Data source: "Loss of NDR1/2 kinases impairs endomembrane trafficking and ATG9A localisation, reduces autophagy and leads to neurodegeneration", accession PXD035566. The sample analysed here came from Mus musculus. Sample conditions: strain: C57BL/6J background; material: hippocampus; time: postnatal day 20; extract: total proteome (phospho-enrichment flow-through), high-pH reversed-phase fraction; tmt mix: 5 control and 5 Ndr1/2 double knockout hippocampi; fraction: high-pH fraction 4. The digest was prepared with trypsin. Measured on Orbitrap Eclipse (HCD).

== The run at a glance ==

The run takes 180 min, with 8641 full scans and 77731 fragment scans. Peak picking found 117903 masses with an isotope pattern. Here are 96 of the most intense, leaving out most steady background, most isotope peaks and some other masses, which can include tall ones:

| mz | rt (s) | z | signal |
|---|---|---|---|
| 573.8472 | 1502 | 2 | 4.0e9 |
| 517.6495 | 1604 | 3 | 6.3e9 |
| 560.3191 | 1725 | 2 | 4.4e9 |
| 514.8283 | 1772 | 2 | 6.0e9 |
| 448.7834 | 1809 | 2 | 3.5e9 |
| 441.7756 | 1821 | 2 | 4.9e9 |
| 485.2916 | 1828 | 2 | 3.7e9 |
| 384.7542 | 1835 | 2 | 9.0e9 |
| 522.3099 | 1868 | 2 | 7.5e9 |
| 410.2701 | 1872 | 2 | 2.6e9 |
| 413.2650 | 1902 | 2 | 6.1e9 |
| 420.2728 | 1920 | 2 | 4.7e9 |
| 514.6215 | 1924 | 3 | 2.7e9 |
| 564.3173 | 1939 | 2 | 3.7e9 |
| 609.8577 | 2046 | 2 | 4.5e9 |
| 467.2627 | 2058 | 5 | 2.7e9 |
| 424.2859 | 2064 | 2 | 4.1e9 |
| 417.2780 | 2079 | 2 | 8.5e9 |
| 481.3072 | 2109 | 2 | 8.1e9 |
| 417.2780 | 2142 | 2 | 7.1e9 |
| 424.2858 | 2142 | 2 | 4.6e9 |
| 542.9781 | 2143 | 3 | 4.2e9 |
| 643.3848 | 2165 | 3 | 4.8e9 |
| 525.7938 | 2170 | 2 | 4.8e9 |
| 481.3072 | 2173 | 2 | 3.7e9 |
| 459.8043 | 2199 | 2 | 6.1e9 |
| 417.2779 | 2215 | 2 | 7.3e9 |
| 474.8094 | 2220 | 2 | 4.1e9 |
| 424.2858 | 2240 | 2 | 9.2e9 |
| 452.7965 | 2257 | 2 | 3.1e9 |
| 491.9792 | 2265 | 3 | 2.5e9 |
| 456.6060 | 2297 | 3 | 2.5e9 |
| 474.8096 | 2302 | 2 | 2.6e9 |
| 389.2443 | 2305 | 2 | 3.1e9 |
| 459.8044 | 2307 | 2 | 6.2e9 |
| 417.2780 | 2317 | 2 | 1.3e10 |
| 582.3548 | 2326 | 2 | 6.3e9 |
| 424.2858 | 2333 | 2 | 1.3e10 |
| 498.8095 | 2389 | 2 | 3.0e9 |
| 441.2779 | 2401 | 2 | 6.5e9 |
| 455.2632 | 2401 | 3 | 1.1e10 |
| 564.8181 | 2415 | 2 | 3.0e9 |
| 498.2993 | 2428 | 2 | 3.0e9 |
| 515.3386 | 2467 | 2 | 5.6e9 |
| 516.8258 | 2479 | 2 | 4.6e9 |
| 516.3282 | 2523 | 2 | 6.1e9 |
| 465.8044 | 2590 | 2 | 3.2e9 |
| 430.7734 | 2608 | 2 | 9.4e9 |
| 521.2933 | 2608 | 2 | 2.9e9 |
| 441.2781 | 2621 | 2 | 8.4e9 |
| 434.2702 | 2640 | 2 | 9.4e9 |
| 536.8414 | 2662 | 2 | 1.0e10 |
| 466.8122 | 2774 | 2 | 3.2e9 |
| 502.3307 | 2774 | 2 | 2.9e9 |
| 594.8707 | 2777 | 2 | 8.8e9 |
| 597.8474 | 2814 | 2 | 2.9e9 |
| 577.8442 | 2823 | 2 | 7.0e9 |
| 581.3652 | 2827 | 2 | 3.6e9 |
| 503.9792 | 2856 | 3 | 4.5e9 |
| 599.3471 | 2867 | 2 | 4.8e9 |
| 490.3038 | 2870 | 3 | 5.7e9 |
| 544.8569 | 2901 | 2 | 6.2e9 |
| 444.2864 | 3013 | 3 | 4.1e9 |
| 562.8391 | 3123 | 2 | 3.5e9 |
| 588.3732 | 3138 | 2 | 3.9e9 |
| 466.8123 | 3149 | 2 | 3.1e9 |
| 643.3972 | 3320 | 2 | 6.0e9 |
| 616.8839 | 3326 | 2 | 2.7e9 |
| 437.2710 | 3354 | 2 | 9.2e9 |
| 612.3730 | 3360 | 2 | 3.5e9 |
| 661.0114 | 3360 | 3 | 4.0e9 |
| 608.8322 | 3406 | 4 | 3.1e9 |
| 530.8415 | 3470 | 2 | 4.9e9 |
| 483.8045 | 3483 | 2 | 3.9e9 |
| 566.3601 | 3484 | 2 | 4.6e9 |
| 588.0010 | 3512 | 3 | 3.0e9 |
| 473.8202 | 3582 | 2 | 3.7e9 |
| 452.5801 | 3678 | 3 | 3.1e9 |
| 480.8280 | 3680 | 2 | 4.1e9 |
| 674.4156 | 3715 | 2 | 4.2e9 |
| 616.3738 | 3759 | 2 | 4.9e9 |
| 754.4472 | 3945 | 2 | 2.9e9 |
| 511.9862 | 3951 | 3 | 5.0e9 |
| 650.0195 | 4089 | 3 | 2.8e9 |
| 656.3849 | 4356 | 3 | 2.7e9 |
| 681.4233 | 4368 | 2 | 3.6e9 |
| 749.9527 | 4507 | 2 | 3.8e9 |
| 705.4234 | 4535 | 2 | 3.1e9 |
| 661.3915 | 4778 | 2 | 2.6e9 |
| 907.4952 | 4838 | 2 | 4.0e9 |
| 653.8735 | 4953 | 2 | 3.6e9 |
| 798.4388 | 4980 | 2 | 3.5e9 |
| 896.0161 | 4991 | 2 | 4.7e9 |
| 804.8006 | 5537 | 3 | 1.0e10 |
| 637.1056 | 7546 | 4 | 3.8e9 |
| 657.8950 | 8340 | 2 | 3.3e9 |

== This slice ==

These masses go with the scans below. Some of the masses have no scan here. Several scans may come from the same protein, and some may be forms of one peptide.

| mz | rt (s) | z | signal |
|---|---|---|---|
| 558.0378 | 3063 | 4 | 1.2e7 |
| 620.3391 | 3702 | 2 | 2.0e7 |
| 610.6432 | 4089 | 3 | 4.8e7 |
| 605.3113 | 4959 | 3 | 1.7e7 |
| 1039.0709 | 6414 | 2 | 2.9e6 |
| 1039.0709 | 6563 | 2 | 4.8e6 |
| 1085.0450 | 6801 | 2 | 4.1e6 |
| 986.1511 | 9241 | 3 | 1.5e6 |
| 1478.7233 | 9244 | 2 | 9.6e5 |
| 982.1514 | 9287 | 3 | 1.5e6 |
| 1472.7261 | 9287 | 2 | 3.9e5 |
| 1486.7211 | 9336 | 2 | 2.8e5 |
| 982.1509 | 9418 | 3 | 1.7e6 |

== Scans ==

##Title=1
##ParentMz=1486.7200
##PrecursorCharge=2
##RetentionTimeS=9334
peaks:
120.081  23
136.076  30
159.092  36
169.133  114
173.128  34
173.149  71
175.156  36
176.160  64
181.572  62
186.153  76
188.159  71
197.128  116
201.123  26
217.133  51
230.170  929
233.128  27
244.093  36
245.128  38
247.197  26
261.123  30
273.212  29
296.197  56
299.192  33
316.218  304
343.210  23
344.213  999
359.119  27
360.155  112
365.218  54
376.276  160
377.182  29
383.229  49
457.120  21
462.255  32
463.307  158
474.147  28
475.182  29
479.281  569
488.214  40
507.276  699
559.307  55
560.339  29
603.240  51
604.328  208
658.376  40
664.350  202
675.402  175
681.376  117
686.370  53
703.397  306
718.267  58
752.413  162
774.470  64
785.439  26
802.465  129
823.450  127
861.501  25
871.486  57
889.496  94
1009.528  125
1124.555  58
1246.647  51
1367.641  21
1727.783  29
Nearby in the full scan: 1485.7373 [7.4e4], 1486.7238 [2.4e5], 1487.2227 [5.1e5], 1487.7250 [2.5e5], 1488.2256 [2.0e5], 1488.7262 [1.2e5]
Peak assignments: 376.276 y1+ +K(tmt) | 463.307 y2+ +S | 681.376 y3+ +W(diox) | 752.413 y4+ +A | 823.450 y5+ +A | 1009.528 y6+ +W | 1124.555 y7+ +D | 1367.641 y9+ +QD | 344.213 b1+ +(tmt)-N | 507.276 b2+ +Y | 604.328 b3+ +P | 703.397 b4+ +V | 802.465 b5+ +V | 889.496 b6+ +S | 1246.647 b9+ +IED | 664.350 y3-NH3+ | 686.370 b4-NH3+ | 785.439 b5-NH3+ | 871.486 b6-H2O+ | 316.218 a1+ | 479.281 a2+ | 675.402 a4+ | 774.470 a5+ | 861.501 a6+ | 169.133 internal PV-CO | 173.128 internal SI-CO | 197.128 internal PV | 201.123 internal SI | 217.133 internal PF-CO | 233.128 internal YP-CO | 244.093 internal DQ | 245.128 internal PF | 261.123 internal YP | 296.197 internal PVV | 359.119 internal DQD | 360.155 internal DPF | 383.229 internal PVVS | 474.147 internal DQDD | 475.182 internal DPFD | 488.214 internal PFDQ | 603.240 internal PFDQD | 718.267 internal PFDQDD | 120.081 Imm-F | 136.076 Imm-Y | 159.092 Imm-W | 230.170 whole tag
Call: (tmt)-NYPVVSIEDPFDQDDWAAW(diox)SK(tmt) [highly likely, 90%]
From: Gamma-enolase (Eno2, P17183)

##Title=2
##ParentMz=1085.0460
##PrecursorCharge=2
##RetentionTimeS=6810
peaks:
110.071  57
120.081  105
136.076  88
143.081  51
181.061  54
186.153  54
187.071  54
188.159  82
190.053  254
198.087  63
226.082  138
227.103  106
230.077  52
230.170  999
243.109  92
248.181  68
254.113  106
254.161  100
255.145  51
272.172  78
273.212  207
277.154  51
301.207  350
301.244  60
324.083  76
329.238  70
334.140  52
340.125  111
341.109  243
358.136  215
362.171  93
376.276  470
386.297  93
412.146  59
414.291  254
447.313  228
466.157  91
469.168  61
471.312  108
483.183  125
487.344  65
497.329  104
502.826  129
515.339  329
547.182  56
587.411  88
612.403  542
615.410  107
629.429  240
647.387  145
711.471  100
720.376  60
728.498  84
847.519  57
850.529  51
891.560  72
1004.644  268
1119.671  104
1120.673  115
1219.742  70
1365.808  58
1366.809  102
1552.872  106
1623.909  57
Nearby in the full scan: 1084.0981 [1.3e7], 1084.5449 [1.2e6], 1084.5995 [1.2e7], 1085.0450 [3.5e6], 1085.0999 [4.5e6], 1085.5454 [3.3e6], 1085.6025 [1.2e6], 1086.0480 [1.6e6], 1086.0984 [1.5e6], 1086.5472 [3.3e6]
Peak assignments: 376.276 y1+ +K(tmt) | 629.429 y3+ +PR | 728.498 y4+ +V | 891.560 y5+ +Y | 1004.644 y6+ +L | 1119.671 y7+ +D | 1365.808 y9+ +FV | 190.053 b1+ +(ac)-M(ox) | 547.182 b4+ +QND | 612.403 y3-NH3+ | 711.471 y4-NH3+ | 254.113 b2-CH4SO+ | 483.183 b4-CH4SO+ | 334.140 internal GEF | 358.136 internal QND | 362.171 internal FVD | 120.081 Imm-F | 136.076 Imm-Y | 230.170 whole tag | 1120.673 y7+ isotope
Call: (ac)-M(ox)QNDAGEFVDLYVPRK(tmt) [almost certain, 99%]
From: Small ribosomal subunit protein eS21 (Rps21, Q9CQR2)

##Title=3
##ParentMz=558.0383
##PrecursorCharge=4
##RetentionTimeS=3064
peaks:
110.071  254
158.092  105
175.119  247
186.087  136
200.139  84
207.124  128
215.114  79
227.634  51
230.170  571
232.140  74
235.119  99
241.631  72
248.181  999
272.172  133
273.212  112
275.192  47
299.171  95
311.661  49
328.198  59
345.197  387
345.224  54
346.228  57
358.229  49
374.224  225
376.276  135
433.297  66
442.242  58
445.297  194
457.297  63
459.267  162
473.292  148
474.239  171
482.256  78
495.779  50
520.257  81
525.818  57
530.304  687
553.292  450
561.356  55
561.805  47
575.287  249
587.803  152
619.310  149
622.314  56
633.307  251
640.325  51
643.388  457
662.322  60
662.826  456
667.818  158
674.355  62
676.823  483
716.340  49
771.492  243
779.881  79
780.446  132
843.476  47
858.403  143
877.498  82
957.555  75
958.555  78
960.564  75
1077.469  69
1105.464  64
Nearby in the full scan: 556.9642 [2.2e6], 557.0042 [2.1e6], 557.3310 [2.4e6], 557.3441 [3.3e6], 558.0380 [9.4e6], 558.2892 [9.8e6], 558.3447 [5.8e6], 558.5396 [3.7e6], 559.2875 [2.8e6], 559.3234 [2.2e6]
Peak assignments: 175.119 y1+ +R | 232.140 y2+ +G | 345.197 b1+ +(tmt)-D | 482.256 b2+ +H | 241.631 b2++ | 553.292 b3+ +A | 640.325 b4+ +S | 158.092 y1-NH3+ | 215.114 y2-NH3+ | 622.314 b4-H2O+ | 311.661 b4-H2O++ | 110.071 Imm-H | 230.170 whole tag
Call: (tmt)-DHASIQMNVAEVDRTTGR [about even, 60%]; none of these [about even, 40%]
From: Small ribosomal subunit protein eS21 (Rps21, Q9CQR2), if the peptide is right

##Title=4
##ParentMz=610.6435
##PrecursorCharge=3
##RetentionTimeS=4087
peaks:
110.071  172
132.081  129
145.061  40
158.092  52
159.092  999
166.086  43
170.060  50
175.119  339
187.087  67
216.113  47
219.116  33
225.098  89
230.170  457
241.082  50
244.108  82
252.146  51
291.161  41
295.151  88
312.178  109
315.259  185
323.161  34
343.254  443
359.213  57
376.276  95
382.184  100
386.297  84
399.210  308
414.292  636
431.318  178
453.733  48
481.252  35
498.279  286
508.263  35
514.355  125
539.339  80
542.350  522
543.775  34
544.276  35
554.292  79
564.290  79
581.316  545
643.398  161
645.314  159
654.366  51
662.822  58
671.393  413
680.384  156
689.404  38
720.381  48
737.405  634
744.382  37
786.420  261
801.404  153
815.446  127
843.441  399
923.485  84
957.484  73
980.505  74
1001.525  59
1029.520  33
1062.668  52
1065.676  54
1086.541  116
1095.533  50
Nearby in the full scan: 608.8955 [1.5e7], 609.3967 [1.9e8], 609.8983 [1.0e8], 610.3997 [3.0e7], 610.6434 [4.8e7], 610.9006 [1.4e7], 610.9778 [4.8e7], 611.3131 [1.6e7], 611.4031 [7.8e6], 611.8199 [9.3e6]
Peak assignments: 175.119 y1+ +R | 312.178 y2+ +H | 399.210 y3+ +S | 498.279 y4+ +V | 645.314 y5+ +M(ox) | 323.161 y5++ | 744.382 y6+ +V | 801.404 y7+ +G | 343.254 b1+ +(tmt)-L | 414.292 b2+ +A | 542.350 b3+ +Q | 671.393 b4+ +E | 786.420 b5+ +N(deam) | 843.441 b6+ +G | 1029.520 b7+ +W | 1086.541 b8+ +G | 158.092 y1-NH3+ | 295.151 y2-NH3+ | 382.184 y3-NH3+ | 481.252 y4-NH3+ | 581.316 y5-CH4SO+ | 291.161 y5-CH4SO++ | 680.384 y6-CH4SO+ | 737.405 y7-CH4SO+ | 923.485 y8-CH4SO+ | 980.505 y9-CH4SO+ | 1095.533 y10-CH4SO+ | 654.366 b4-NH3+ | 315.259 a1+ | 386.297 a2+ | 514.355 a3+ | 643.398 a4+ | 815.446 a6+ | 1001.525 a7+ | 216.113 internal GW-CO | 225.098 internal SH | 244.108 internal GW | 110.071 Imm-H | 159.092 Imm-W | 230.170 whole tag
Call: (tmt)-LAQEN(deam)GWGVM(ox)VSHR [almost certain, 99%]
From: Gamma-enolase (Eno2, P17183)

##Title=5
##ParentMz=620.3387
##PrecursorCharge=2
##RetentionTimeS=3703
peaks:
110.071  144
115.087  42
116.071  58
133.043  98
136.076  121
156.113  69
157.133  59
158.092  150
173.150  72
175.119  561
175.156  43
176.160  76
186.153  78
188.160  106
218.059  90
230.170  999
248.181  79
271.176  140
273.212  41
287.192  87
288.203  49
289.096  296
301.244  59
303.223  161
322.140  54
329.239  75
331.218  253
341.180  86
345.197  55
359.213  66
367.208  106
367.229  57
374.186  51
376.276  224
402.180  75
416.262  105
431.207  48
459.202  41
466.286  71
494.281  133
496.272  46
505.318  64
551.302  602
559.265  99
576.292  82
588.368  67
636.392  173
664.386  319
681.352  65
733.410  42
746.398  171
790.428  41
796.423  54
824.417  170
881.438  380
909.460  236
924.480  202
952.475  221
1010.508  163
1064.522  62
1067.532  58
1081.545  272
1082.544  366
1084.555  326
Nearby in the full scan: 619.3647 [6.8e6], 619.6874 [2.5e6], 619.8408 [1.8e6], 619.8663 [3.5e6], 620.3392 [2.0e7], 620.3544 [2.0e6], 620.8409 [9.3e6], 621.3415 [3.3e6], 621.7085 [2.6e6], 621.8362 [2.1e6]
Peak assignments: 175.119 y1+ +R | 288.203 y2+ +I | 416.262 y4+ +GA | 576.292 y5+ +C(cam) | 746.398 y7+ +GI | 909.460 y8+ +Y | 331.218 b1+ +(tmt)-T | 494.281 b2+ +Y | 551.302 b3+ +G | 664.386 b4+ +I | 824.417 b5+ +C(cam) | 881.438 b6+ +G | 952.475 b7+ +A | 158.092 y1-NH3+ | 271.176 y2-NH3+ | 559.265 y5-NH3+ | 303.223 a1+ | 466.286 a2+ | 636.392 a4+ | 796.423 a5+ | 924.480 a7+ | 218.059 internal C(cam)G | 289.096 internal C(cam)GA | 402.180 internal IC(cam)GA | 133.043 Imm-C(cam) | 136.076 Imm-Y | 230.170 whole tag
Call: (tmt)-TYGIC(cam)GAIR [almost certain, 99%]
From: Small ribosomal subunit protein eS21 (Rps21, Q9CQR2)

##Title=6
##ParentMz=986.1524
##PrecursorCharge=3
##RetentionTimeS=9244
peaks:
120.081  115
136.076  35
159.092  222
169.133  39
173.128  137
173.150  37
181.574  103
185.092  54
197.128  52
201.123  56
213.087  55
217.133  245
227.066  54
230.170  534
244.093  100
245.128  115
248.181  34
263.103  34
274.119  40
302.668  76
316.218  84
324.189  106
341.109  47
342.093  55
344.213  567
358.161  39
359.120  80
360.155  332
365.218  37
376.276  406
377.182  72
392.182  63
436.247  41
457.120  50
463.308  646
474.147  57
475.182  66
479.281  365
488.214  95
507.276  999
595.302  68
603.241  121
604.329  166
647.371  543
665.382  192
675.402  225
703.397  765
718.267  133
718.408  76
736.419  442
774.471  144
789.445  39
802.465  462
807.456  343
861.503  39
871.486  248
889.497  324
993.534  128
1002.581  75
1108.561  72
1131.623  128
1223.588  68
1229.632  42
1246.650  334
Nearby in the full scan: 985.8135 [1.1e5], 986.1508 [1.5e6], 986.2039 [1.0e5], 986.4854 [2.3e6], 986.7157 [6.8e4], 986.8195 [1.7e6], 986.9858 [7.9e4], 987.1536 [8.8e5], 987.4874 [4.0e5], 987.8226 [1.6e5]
Compared with scan 1, this peptide measures about 15.99 Da lighter. Recurring here: that scan's b2+, b3+, b4+, b5+, b6+, b9+, y1+ and y2+. Moved by the same mass: scan 1's y3+ to 665.382, y4+ to 736.419, y5+ to 807.456, y6+ to 993.534, y7+ to 1108.561.
Peak assignments: 376.276 y1+ +K(tmt) | 463.308 y2+ +S | 665.382 y3+ +W(ox) | 736.419 y4+ +A | 807.456 y5+ +A | 993.534 y6+ +W | 1108.561 y7+ +D | 1223.588 y8+ +D | 344.213 b1+ +(tmt)-N | 507.276 b2+ +Y | 604.329 b3+ +P | 703.397 b4+ +V | 802.465 b5+ +V | 889.497 b6+ +S | 1002.581 b7+ +I | 1131.623 b8+ +E | 1246.650 b9+ +D | 647.371 y3-H2O+ | 324.189 y3-H2O++ | 718.408 y4-H2O+ | 789.445 y5-H2O+ | 871.486 b6-H2O+ | 1229.632 b9-NH3+ | 316.218 a1+ | 479.281 a2+ | 675.402 a4+ | 774.471 a5+ | 861.503 a6+ | 169.133 internal PV-CO | 173.128 internal SI-CO | 185.092 internal DP-CO | 197.128 internal PV | 201.123 internal SI | 213.087 internal DP | 217.133 internal PF-CO | 244.093 internal DQ | 245.128 internal PF | 263.103 internal FD | 274.119 internal AW(ox) | 358.161 internal IED | 359.120 internal DQD | 360.155 internal DPF | 474.147 internal DQDD | 475.182 internal DPFD | 488.214 internal PFDQ | 603.241 internal PFDQD | 718.267 internal PFDQDD | 120.081 Imm-F | 136.076 Imm-Y | 159.092 Imm-W | 230.170 whole tag
Call: (tmt)-NYPVVSIEDPFDQDDWAAW(ox)SK(tmt) [highly likely, 90%]
From: Gamma-enolase (Eno2, P17183)

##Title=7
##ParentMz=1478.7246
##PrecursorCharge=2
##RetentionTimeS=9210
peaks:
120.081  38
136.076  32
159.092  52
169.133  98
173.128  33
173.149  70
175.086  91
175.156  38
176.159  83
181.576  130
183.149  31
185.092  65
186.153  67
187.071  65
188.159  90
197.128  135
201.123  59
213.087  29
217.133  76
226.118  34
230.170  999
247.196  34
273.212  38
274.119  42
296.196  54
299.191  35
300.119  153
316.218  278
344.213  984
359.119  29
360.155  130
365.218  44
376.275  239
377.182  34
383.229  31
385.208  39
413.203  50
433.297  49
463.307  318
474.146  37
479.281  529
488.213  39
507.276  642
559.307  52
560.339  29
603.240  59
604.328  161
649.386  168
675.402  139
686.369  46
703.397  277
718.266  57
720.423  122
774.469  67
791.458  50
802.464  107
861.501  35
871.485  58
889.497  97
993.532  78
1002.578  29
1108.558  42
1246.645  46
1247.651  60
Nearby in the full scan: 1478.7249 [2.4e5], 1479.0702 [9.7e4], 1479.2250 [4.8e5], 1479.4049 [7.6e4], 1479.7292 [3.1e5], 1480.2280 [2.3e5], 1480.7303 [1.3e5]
The same neutral mass as scan 6, at another charge. A modification may sit on another residue here, which would move the fragments between the two sites. The peaks in common include scan 6's b5+, b6+, b7+, b9+, y1+, y2+, y6+ and y7+.
Peak assignments: 376.275 y1+ +K(tmt) | 463.307 y2+ +S | 649.386 y3+ +W | 720.423 y4+ +A | 791.458 y5+ +A | 993.532 y6+ +W(ox) | 1108.558 y7+ +D | 344.213 b1+ +(tmt)-N | 507.276 b2+ +Y | 604.328 b3+ +P | 703.397 b4+ +V | 802.464 b5+ +V | 889.497 b6+ +S | 1002.578 b7+ +I | 1246.645 b9+ +ED | 686.369 b4-NH3+ | 871.485 b6-H2O+ | 316.218 a1+ | 479.281 a2+ | 675.402 a4+ | 774.469 a5+ | 861.501 a6+ | 169.133 internal PV-CO | 173.128 internal SI-CO | 185.092 internal DP-CO | 197.128 internal PV | 201.123 internal SI | 213.087 internal DP | 274.119 internal W(ox)A | 296.196 internal PVV | 359.119 internal DQD | 360.155 internal DPF | 383.229 internal PVVS | 474.146 internal DQDD | 488.213 internal PFDQ | 603.240 internal PFDQD | 718.266 internal PFDQDD | 120.081 Imm-F | 136.076 Imm-Y | 159.092 Imm-W | 230.170 whole tag | 1247.651 b9+ isotope
Call: (tmt)-NYPVVSIEDPFDQDDW(ox)AAWSK(tmt) [highly likely, 90%]
From: Gamma-enolase (Eno2, P17183)

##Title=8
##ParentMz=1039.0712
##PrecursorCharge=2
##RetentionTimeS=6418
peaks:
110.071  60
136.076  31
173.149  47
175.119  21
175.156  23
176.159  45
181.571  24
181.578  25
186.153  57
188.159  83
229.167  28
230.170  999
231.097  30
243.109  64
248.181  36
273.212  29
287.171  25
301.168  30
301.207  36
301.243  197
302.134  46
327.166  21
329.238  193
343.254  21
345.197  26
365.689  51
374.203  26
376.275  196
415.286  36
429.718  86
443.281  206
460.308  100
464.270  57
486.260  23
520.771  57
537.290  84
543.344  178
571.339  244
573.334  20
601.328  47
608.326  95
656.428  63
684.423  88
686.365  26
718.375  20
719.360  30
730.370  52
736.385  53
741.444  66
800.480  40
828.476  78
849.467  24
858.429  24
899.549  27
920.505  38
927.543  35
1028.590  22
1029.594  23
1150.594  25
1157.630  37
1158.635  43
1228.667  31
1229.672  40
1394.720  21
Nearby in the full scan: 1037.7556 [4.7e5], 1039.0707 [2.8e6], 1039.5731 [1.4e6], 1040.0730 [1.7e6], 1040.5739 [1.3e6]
Peak assignments: -
Call: no reliable match

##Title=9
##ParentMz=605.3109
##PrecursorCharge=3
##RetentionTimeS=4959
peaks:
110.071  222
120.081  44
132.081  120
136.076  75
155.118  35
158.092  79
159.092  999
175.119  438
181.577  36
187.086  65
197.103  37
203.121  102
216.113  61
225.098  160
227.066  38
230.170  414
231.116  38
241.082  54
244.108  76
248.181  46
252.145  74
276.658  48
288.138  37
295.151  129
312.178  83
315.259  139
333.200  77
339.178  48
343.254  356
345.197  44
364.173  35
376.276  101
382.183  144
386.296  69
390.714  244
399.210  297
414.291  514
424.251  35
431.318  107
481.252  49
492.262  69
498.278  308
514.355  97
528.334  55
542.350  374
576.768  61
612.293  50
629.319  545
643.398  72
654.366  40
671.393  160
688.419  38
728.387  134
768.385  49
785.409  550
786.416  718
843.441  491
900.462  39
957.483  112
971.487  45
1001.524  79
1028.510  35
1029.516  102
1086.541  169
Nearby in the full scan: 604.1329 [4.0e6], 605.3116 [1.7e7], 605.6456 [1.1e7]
Relative to scan 4, the neutral mass is about 16.00 Da lighter. The peaks in common include that scan's b5+, b6+, b7+, b8+, y1+, y2+, y3+ and y4+. Shifted by that mass: that scan's y5+ to 629.319, y6+ to 728.387, y7+ to 785.409.
Peak assignments: 175.119 y1+ +R | 312.178 y2+ +H | 399.210 y3+ +S | 498.278 y4+ +V | 629.319 y5+ +M | 728.387 y6+ +V | 785.409 y7+ +G | 971.487 y8+ +W | 1028.510 y9+ +G | 343.254 b1+ +(tmt)-L | 414.291 b2+ +A | 542.350 b3+ +Q | 671.393 b4+ +E | 786.416 b5+ +N(deam) | 843.441 b6+ +G | 1029.516 b7+ +W | 1086.541 b8+ +G | 158.092 y1-NH3+ | 295.151 y2-NH3+ | 382.183 y3-NH3+ | 481.252 y4-NH3+ | 612.293 y5-NH3+ | 768.385 y7-NH3+ | 654.366 b4-NH3+ | 315.259 a1+ | 386.296 a2+ | 514.355 a3+ | 643.398 a4+ | 1001.524 a7+ | 197.103 internal SH-CO | 203.121 internal VM-CO | 216.113 internal GW-CO | 225.098 internal SH | 231.116 internal VM | 244.108 internal GW | 288.138 internal GVM | 110.071 Imm-H | 159.092 Imm-W | 230.170 whole tag
Call: (tmt)-LAQEN(deam)GWGVMVSHR [almost certain, 99%]
From: Gamma-enolase (Eno2, P17183)

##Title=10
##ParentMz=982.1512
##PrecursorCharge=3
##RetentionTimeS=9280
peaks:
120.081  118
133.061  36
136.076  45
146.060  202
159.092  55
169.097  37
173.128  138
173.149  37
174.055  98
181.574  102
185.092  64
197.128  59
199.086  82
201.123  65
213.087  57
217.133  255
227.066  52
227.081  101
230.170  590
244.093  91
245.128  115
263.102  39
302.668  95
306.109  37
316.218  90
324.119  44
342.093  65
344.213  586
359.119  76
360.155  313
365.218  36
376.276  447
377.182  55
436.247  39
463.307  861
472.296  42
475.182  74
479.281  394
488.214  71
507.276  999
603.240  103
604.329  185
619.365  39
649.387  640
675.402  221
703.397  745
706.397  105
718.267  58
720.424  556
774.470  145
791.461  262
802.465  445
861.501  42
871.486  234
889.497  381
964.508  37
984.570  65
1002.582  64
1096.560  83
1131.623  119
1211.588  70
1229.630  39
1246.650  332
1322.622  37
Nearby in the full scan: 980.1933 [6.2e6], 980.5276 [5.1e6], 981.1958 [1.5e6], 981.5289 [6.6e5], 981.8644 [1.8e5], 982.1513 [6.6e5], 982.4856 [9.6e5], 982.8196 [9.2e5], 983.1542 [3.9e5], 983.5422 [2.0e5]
Compared with scan 7, this peptide measures about 12.00 Da lighter. Shared peaks include that scan's b6+, b7+, b9+, y1+, y2+, y3+, y4+ and y5+. Moved by the same mass: that scan's y7+ to 1096.560.
Peak assignments: 376.276 y1+ +K(tmt) | 463.307 y2+ +S | 649.387 y3+ +W | 720.424 y4+ +A | 791.461 y5+ +A | 1096.560 y7+ +DW(kyn) | 1211.588 y8+ +D | 344.213 b1+ +(tmt)-N | 507.276 b2+ +Y | 604.329 b3+ +P | 703.397 b4+ +V | 802.465 b5+ +V | 889.497 b6+ +S | 1002.582 b7+ +I | 1131.623 b8+ +E | 1246.650 b9+ +D | 964.508 y6-NH3+ | 1322.622 y9-NH3+ | 871.486 b6-H2O+ | 984.570 b7-H2O+ | 1229.630 b9-NH3+ | 316.218 a1+ | 479.281 a2+ | 675.402 a4+ | 774.470 a5+ | 861.501 a6+ | 173.128 internal SI-CO | 185.092 internal DP-CO | 197.128 internal PV | 201.123 internal SI | 213.087 internal DP | 217.133 internal PF-CO | 244.093 internal DQ | 245.128 internal PF | 263.102 internal FD | 306.109 internal DW(kyn) | 359.119 internal DQD | 360.155 internal DPF | 475.182 internal DPFD | 488.214 internal PFDQ | 603.240 internal PFDQD | 718.267 internal PFDQDD | 120.081 Imm-F | 136.076 Imm-Y | 159.092 Imm-W | 230.170 whole tag
Call: (tmt)-NYPVVSIEDPFDQDDW(kyn)AAWSK(tmt) [highly likely, 90%]
From: Gamma-enolase (Eno2, P17183)

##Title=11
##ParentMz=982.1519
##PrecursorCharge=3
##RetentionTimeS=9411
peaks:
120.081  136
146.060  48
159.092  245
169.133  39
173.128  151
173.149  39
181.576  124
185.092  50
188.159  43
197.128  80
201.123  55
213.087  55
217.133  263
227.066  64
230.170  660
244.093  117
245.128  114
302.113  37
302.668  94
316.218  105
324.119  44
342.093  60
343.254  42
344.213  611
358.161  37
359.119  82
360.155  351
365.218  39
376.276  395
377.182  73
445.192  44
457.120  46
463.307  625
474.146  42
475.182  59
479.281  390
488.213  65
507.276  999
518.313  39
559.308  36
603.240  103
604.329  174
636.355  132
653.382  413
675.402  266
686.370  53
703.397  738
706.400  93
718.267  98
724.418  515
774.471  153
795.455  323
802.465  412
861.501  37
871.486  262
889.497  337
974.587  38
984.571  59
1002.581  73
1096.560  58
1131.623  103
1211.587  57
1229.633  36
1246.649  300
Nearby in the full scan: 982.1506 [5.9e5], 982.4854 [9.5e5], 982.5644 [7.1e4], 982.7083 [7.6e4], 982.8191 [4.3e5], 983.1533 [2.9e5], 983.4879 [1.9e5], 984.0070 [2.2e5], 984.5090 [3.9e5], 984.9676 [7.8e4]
The same precursor as scan 10, but 2 min later. A modification may sit on another residue here, which would move the fragments between the two sites. Shared peaks include scan 10's b6+, b7+, b8+, b9+, y1+, y2+, y7+ and y8+.
Peak assignments: 376.276 y1+ +K(tmt) | 463.307 y2+ +S | 653.382 y3+ +W(kyn) | 724.418 y4+ +A | 795.455 y5+ +A | 1096.560 y7+ +DW | 1211.587 y8+ +D | 344.213 b1+ +(tmt)-N | 507.276 b2+ +Y | 604.329 b3+ +P | 703.397 b4+ +V | 802.465 b5+ +V | 889.497 b6+ +S | 1002.581 b7+ +I | 1131.623 b8+ +E | 1246.649 b9+ +D | 636.355 y3-NH3+ | 686.370 b4-NH3+ | 871.486 b6-H2O+ | 984.571 b7-H2O+ | 1229.633 b9-NH3+ | 316.218 a1+ | 479.281 a2+ | 675.402 a4+ | 774.471 a5+ | 861.501 a6+ | 974.587 a7+ | 169.133 internal PV-CO | 173.128 internal SI-CO | 185.092 internal DP-CO | 197.128 internal PV | 201.123 internal SI | 213.087 internal DP | 217.133 internal PF-CO | 244.093 internal DQ | 245.128 internal PF | 302.113 internal DW | 358.161 internal IED | 359.119 internal DQD | 360.155 internal DPF | 445.192 internal SIED | 474.146 internal DQDD | 475.182 internal DPFD | 488.213 internal PFDQ | 603.240 internal PFDQD | 718.267 internal PFDQDD | 120.081 Imm-F | 159.092 Imm-W | 230.170 whole tag
Call: (tmt)-NYPVVSIEDPFDQDDWAAW(kyn)SK(tmt) [highly likely, 90%]
From: Gamma-enolase (Eno2, P17183)

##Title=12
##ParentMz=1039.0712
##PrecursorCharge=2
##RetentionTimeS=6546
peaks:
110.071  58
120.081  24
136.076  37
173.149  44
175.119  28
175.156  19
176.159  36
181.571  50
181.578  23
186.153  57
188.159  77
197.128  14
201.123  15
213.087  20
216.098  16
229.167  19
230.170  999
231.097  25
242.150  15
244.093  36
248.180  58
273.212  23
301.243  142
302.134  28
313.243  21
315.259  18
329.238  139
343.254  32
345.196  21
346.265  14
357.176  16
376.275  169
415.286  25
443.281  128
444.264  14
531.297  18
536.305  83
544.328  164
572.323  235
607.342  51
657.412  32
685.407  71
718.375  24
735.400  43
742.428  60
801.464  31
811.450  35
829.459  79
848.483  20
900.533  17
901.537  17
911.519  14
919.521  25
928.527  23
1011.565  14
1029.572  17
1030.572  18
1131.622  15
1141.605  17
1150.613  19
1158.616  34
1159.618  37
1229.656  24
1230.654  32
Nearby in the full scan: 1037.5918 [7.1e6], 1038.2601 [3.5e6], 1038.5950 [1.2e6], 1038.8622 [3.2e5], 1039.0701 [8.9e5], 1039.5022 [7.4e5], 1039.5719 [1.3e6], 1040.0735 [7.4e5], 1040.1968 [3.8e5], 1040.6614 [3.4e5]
Peak assignments: 376.275 y1+ +K(tmt) | 536.305 y2+ +C(cam) | 607.342 y3+ +A | 735.400 y4+ +Q | 848.483 y5+ +I | 919.521 y6+ +A | 329.238 b1+ +(tmt)-V | 443.281 b2+ +N | 572.323 b3+ +Q(deam) | 685.407 b4+ +I | 742.428 b5+ +G | 829.459 b6+ +S | 928.527 b7+ +V | 1029.572 b8+ +T | 1158.616 b9+ +E | 1229.656 b10+ +A | 718.375 y4-NH3+ | 811.450 b6-H2O+ | 1011.565 b8-H2O+ | 301.243 a1+ | 415.286 a2+ | 544.328 a3+ | 657.412 a4+ | 801.464 a6+ | 900.533 a7+ | 201.123 internal VT | 213.087 internal TE-H2O | 216.098 internal NQ(deam)-CO | 231.097 internal TE | 242.150 internal IQ | 244.093 internal NQ(deam) | 302.134 internal TEA | 357.176 internal NQ(deam)I | 230.170 whole tag | 901.537 a7+ isotope | 1030.572 b8+ isotope | 1159.618 b9+ isotope | 1230.654 b10+ isotope
Call: (tmt)-VNQ(deam)IGSVTEAIQAC(cam)K(tmt) [more likely than not, 65%]; (tmt)-VN(deam)QIGSVTEAIQAC(cam)K(tmt) [less likely, 30%]
Localization is not certain.
From: Gamma-enolase (Eno2, P17183)

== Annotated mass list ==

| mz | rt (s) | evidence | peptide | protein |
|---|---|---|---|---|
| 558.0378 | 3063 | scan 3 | (tmt)-DHASIQMNVAEVDRTTGR (uncertain) | Rps21, if the peptide is right |
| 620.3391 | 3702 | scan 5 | (tmt)-TYGIC(cam)GAIR | Rps21 |
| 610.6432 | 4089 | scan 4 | (tmt)-LAQEN(deam)GWGVM(ox)VSHR | Eno2 |
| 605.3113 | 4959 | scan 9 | (tmt)-LAQEN(deam)GWGVMVSHR | Eno2 |
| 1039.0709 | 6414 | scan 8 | no label | - |
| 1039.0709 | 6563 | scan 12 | (tmt)-VNQ(deam)IGSVTEAIQAC(cam)K(tmt) (site uncertain) | Eno2 |
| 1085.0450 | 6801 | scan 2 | (ac)-M(ox)QNDAGEFVDLYVPRK(tmt) | Rps21 |
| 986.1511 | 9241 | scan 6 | (tmt)-NYPVVSIEDPFDQDDWAAW(ox)SK(tmt) | Eno2 |
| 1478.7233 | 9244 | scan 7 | (tmt)-NYPVVSIEDPFDQDDW(ox)AAWSK(tmt) | Eno2 |
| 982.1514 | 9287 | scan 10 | (tmt)-NYPVVSIEDPFDQDDW(kyn)AAWSK(tmt) | Eno2 |
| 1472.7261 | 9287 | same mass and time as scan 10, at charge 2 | (tmt)-NYPVVSIEDPFDQDDW(kyn)AAWSK(tmt) | Eno2 |
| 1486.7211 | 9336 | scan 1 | (tmt)-NYPVVSIEDPFDQDDWAAW(diox)SK(tmt) | Eno2 |
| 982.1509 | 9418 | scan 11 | (tmt)-NYPVVSIEDPFDQDDWAAW(kyn)SK(tmt) | Eno2 |

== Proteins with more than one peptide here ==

- Scans 1, 4, 6, 7, 9, 10, 11 and 12: 3 peptides of Gamma-enolase (Eno2, P17183). These scans cover residues 286-306 and 344-372 of its 434 residues.
- Scans 2 and 5: 2 peptides of Small ribosomal subunit protein eS21 (Rps21, Q9CQR2). These scans cover residues 1-16 and 52-60 of its 83 residues. Scan 3 may belong here too.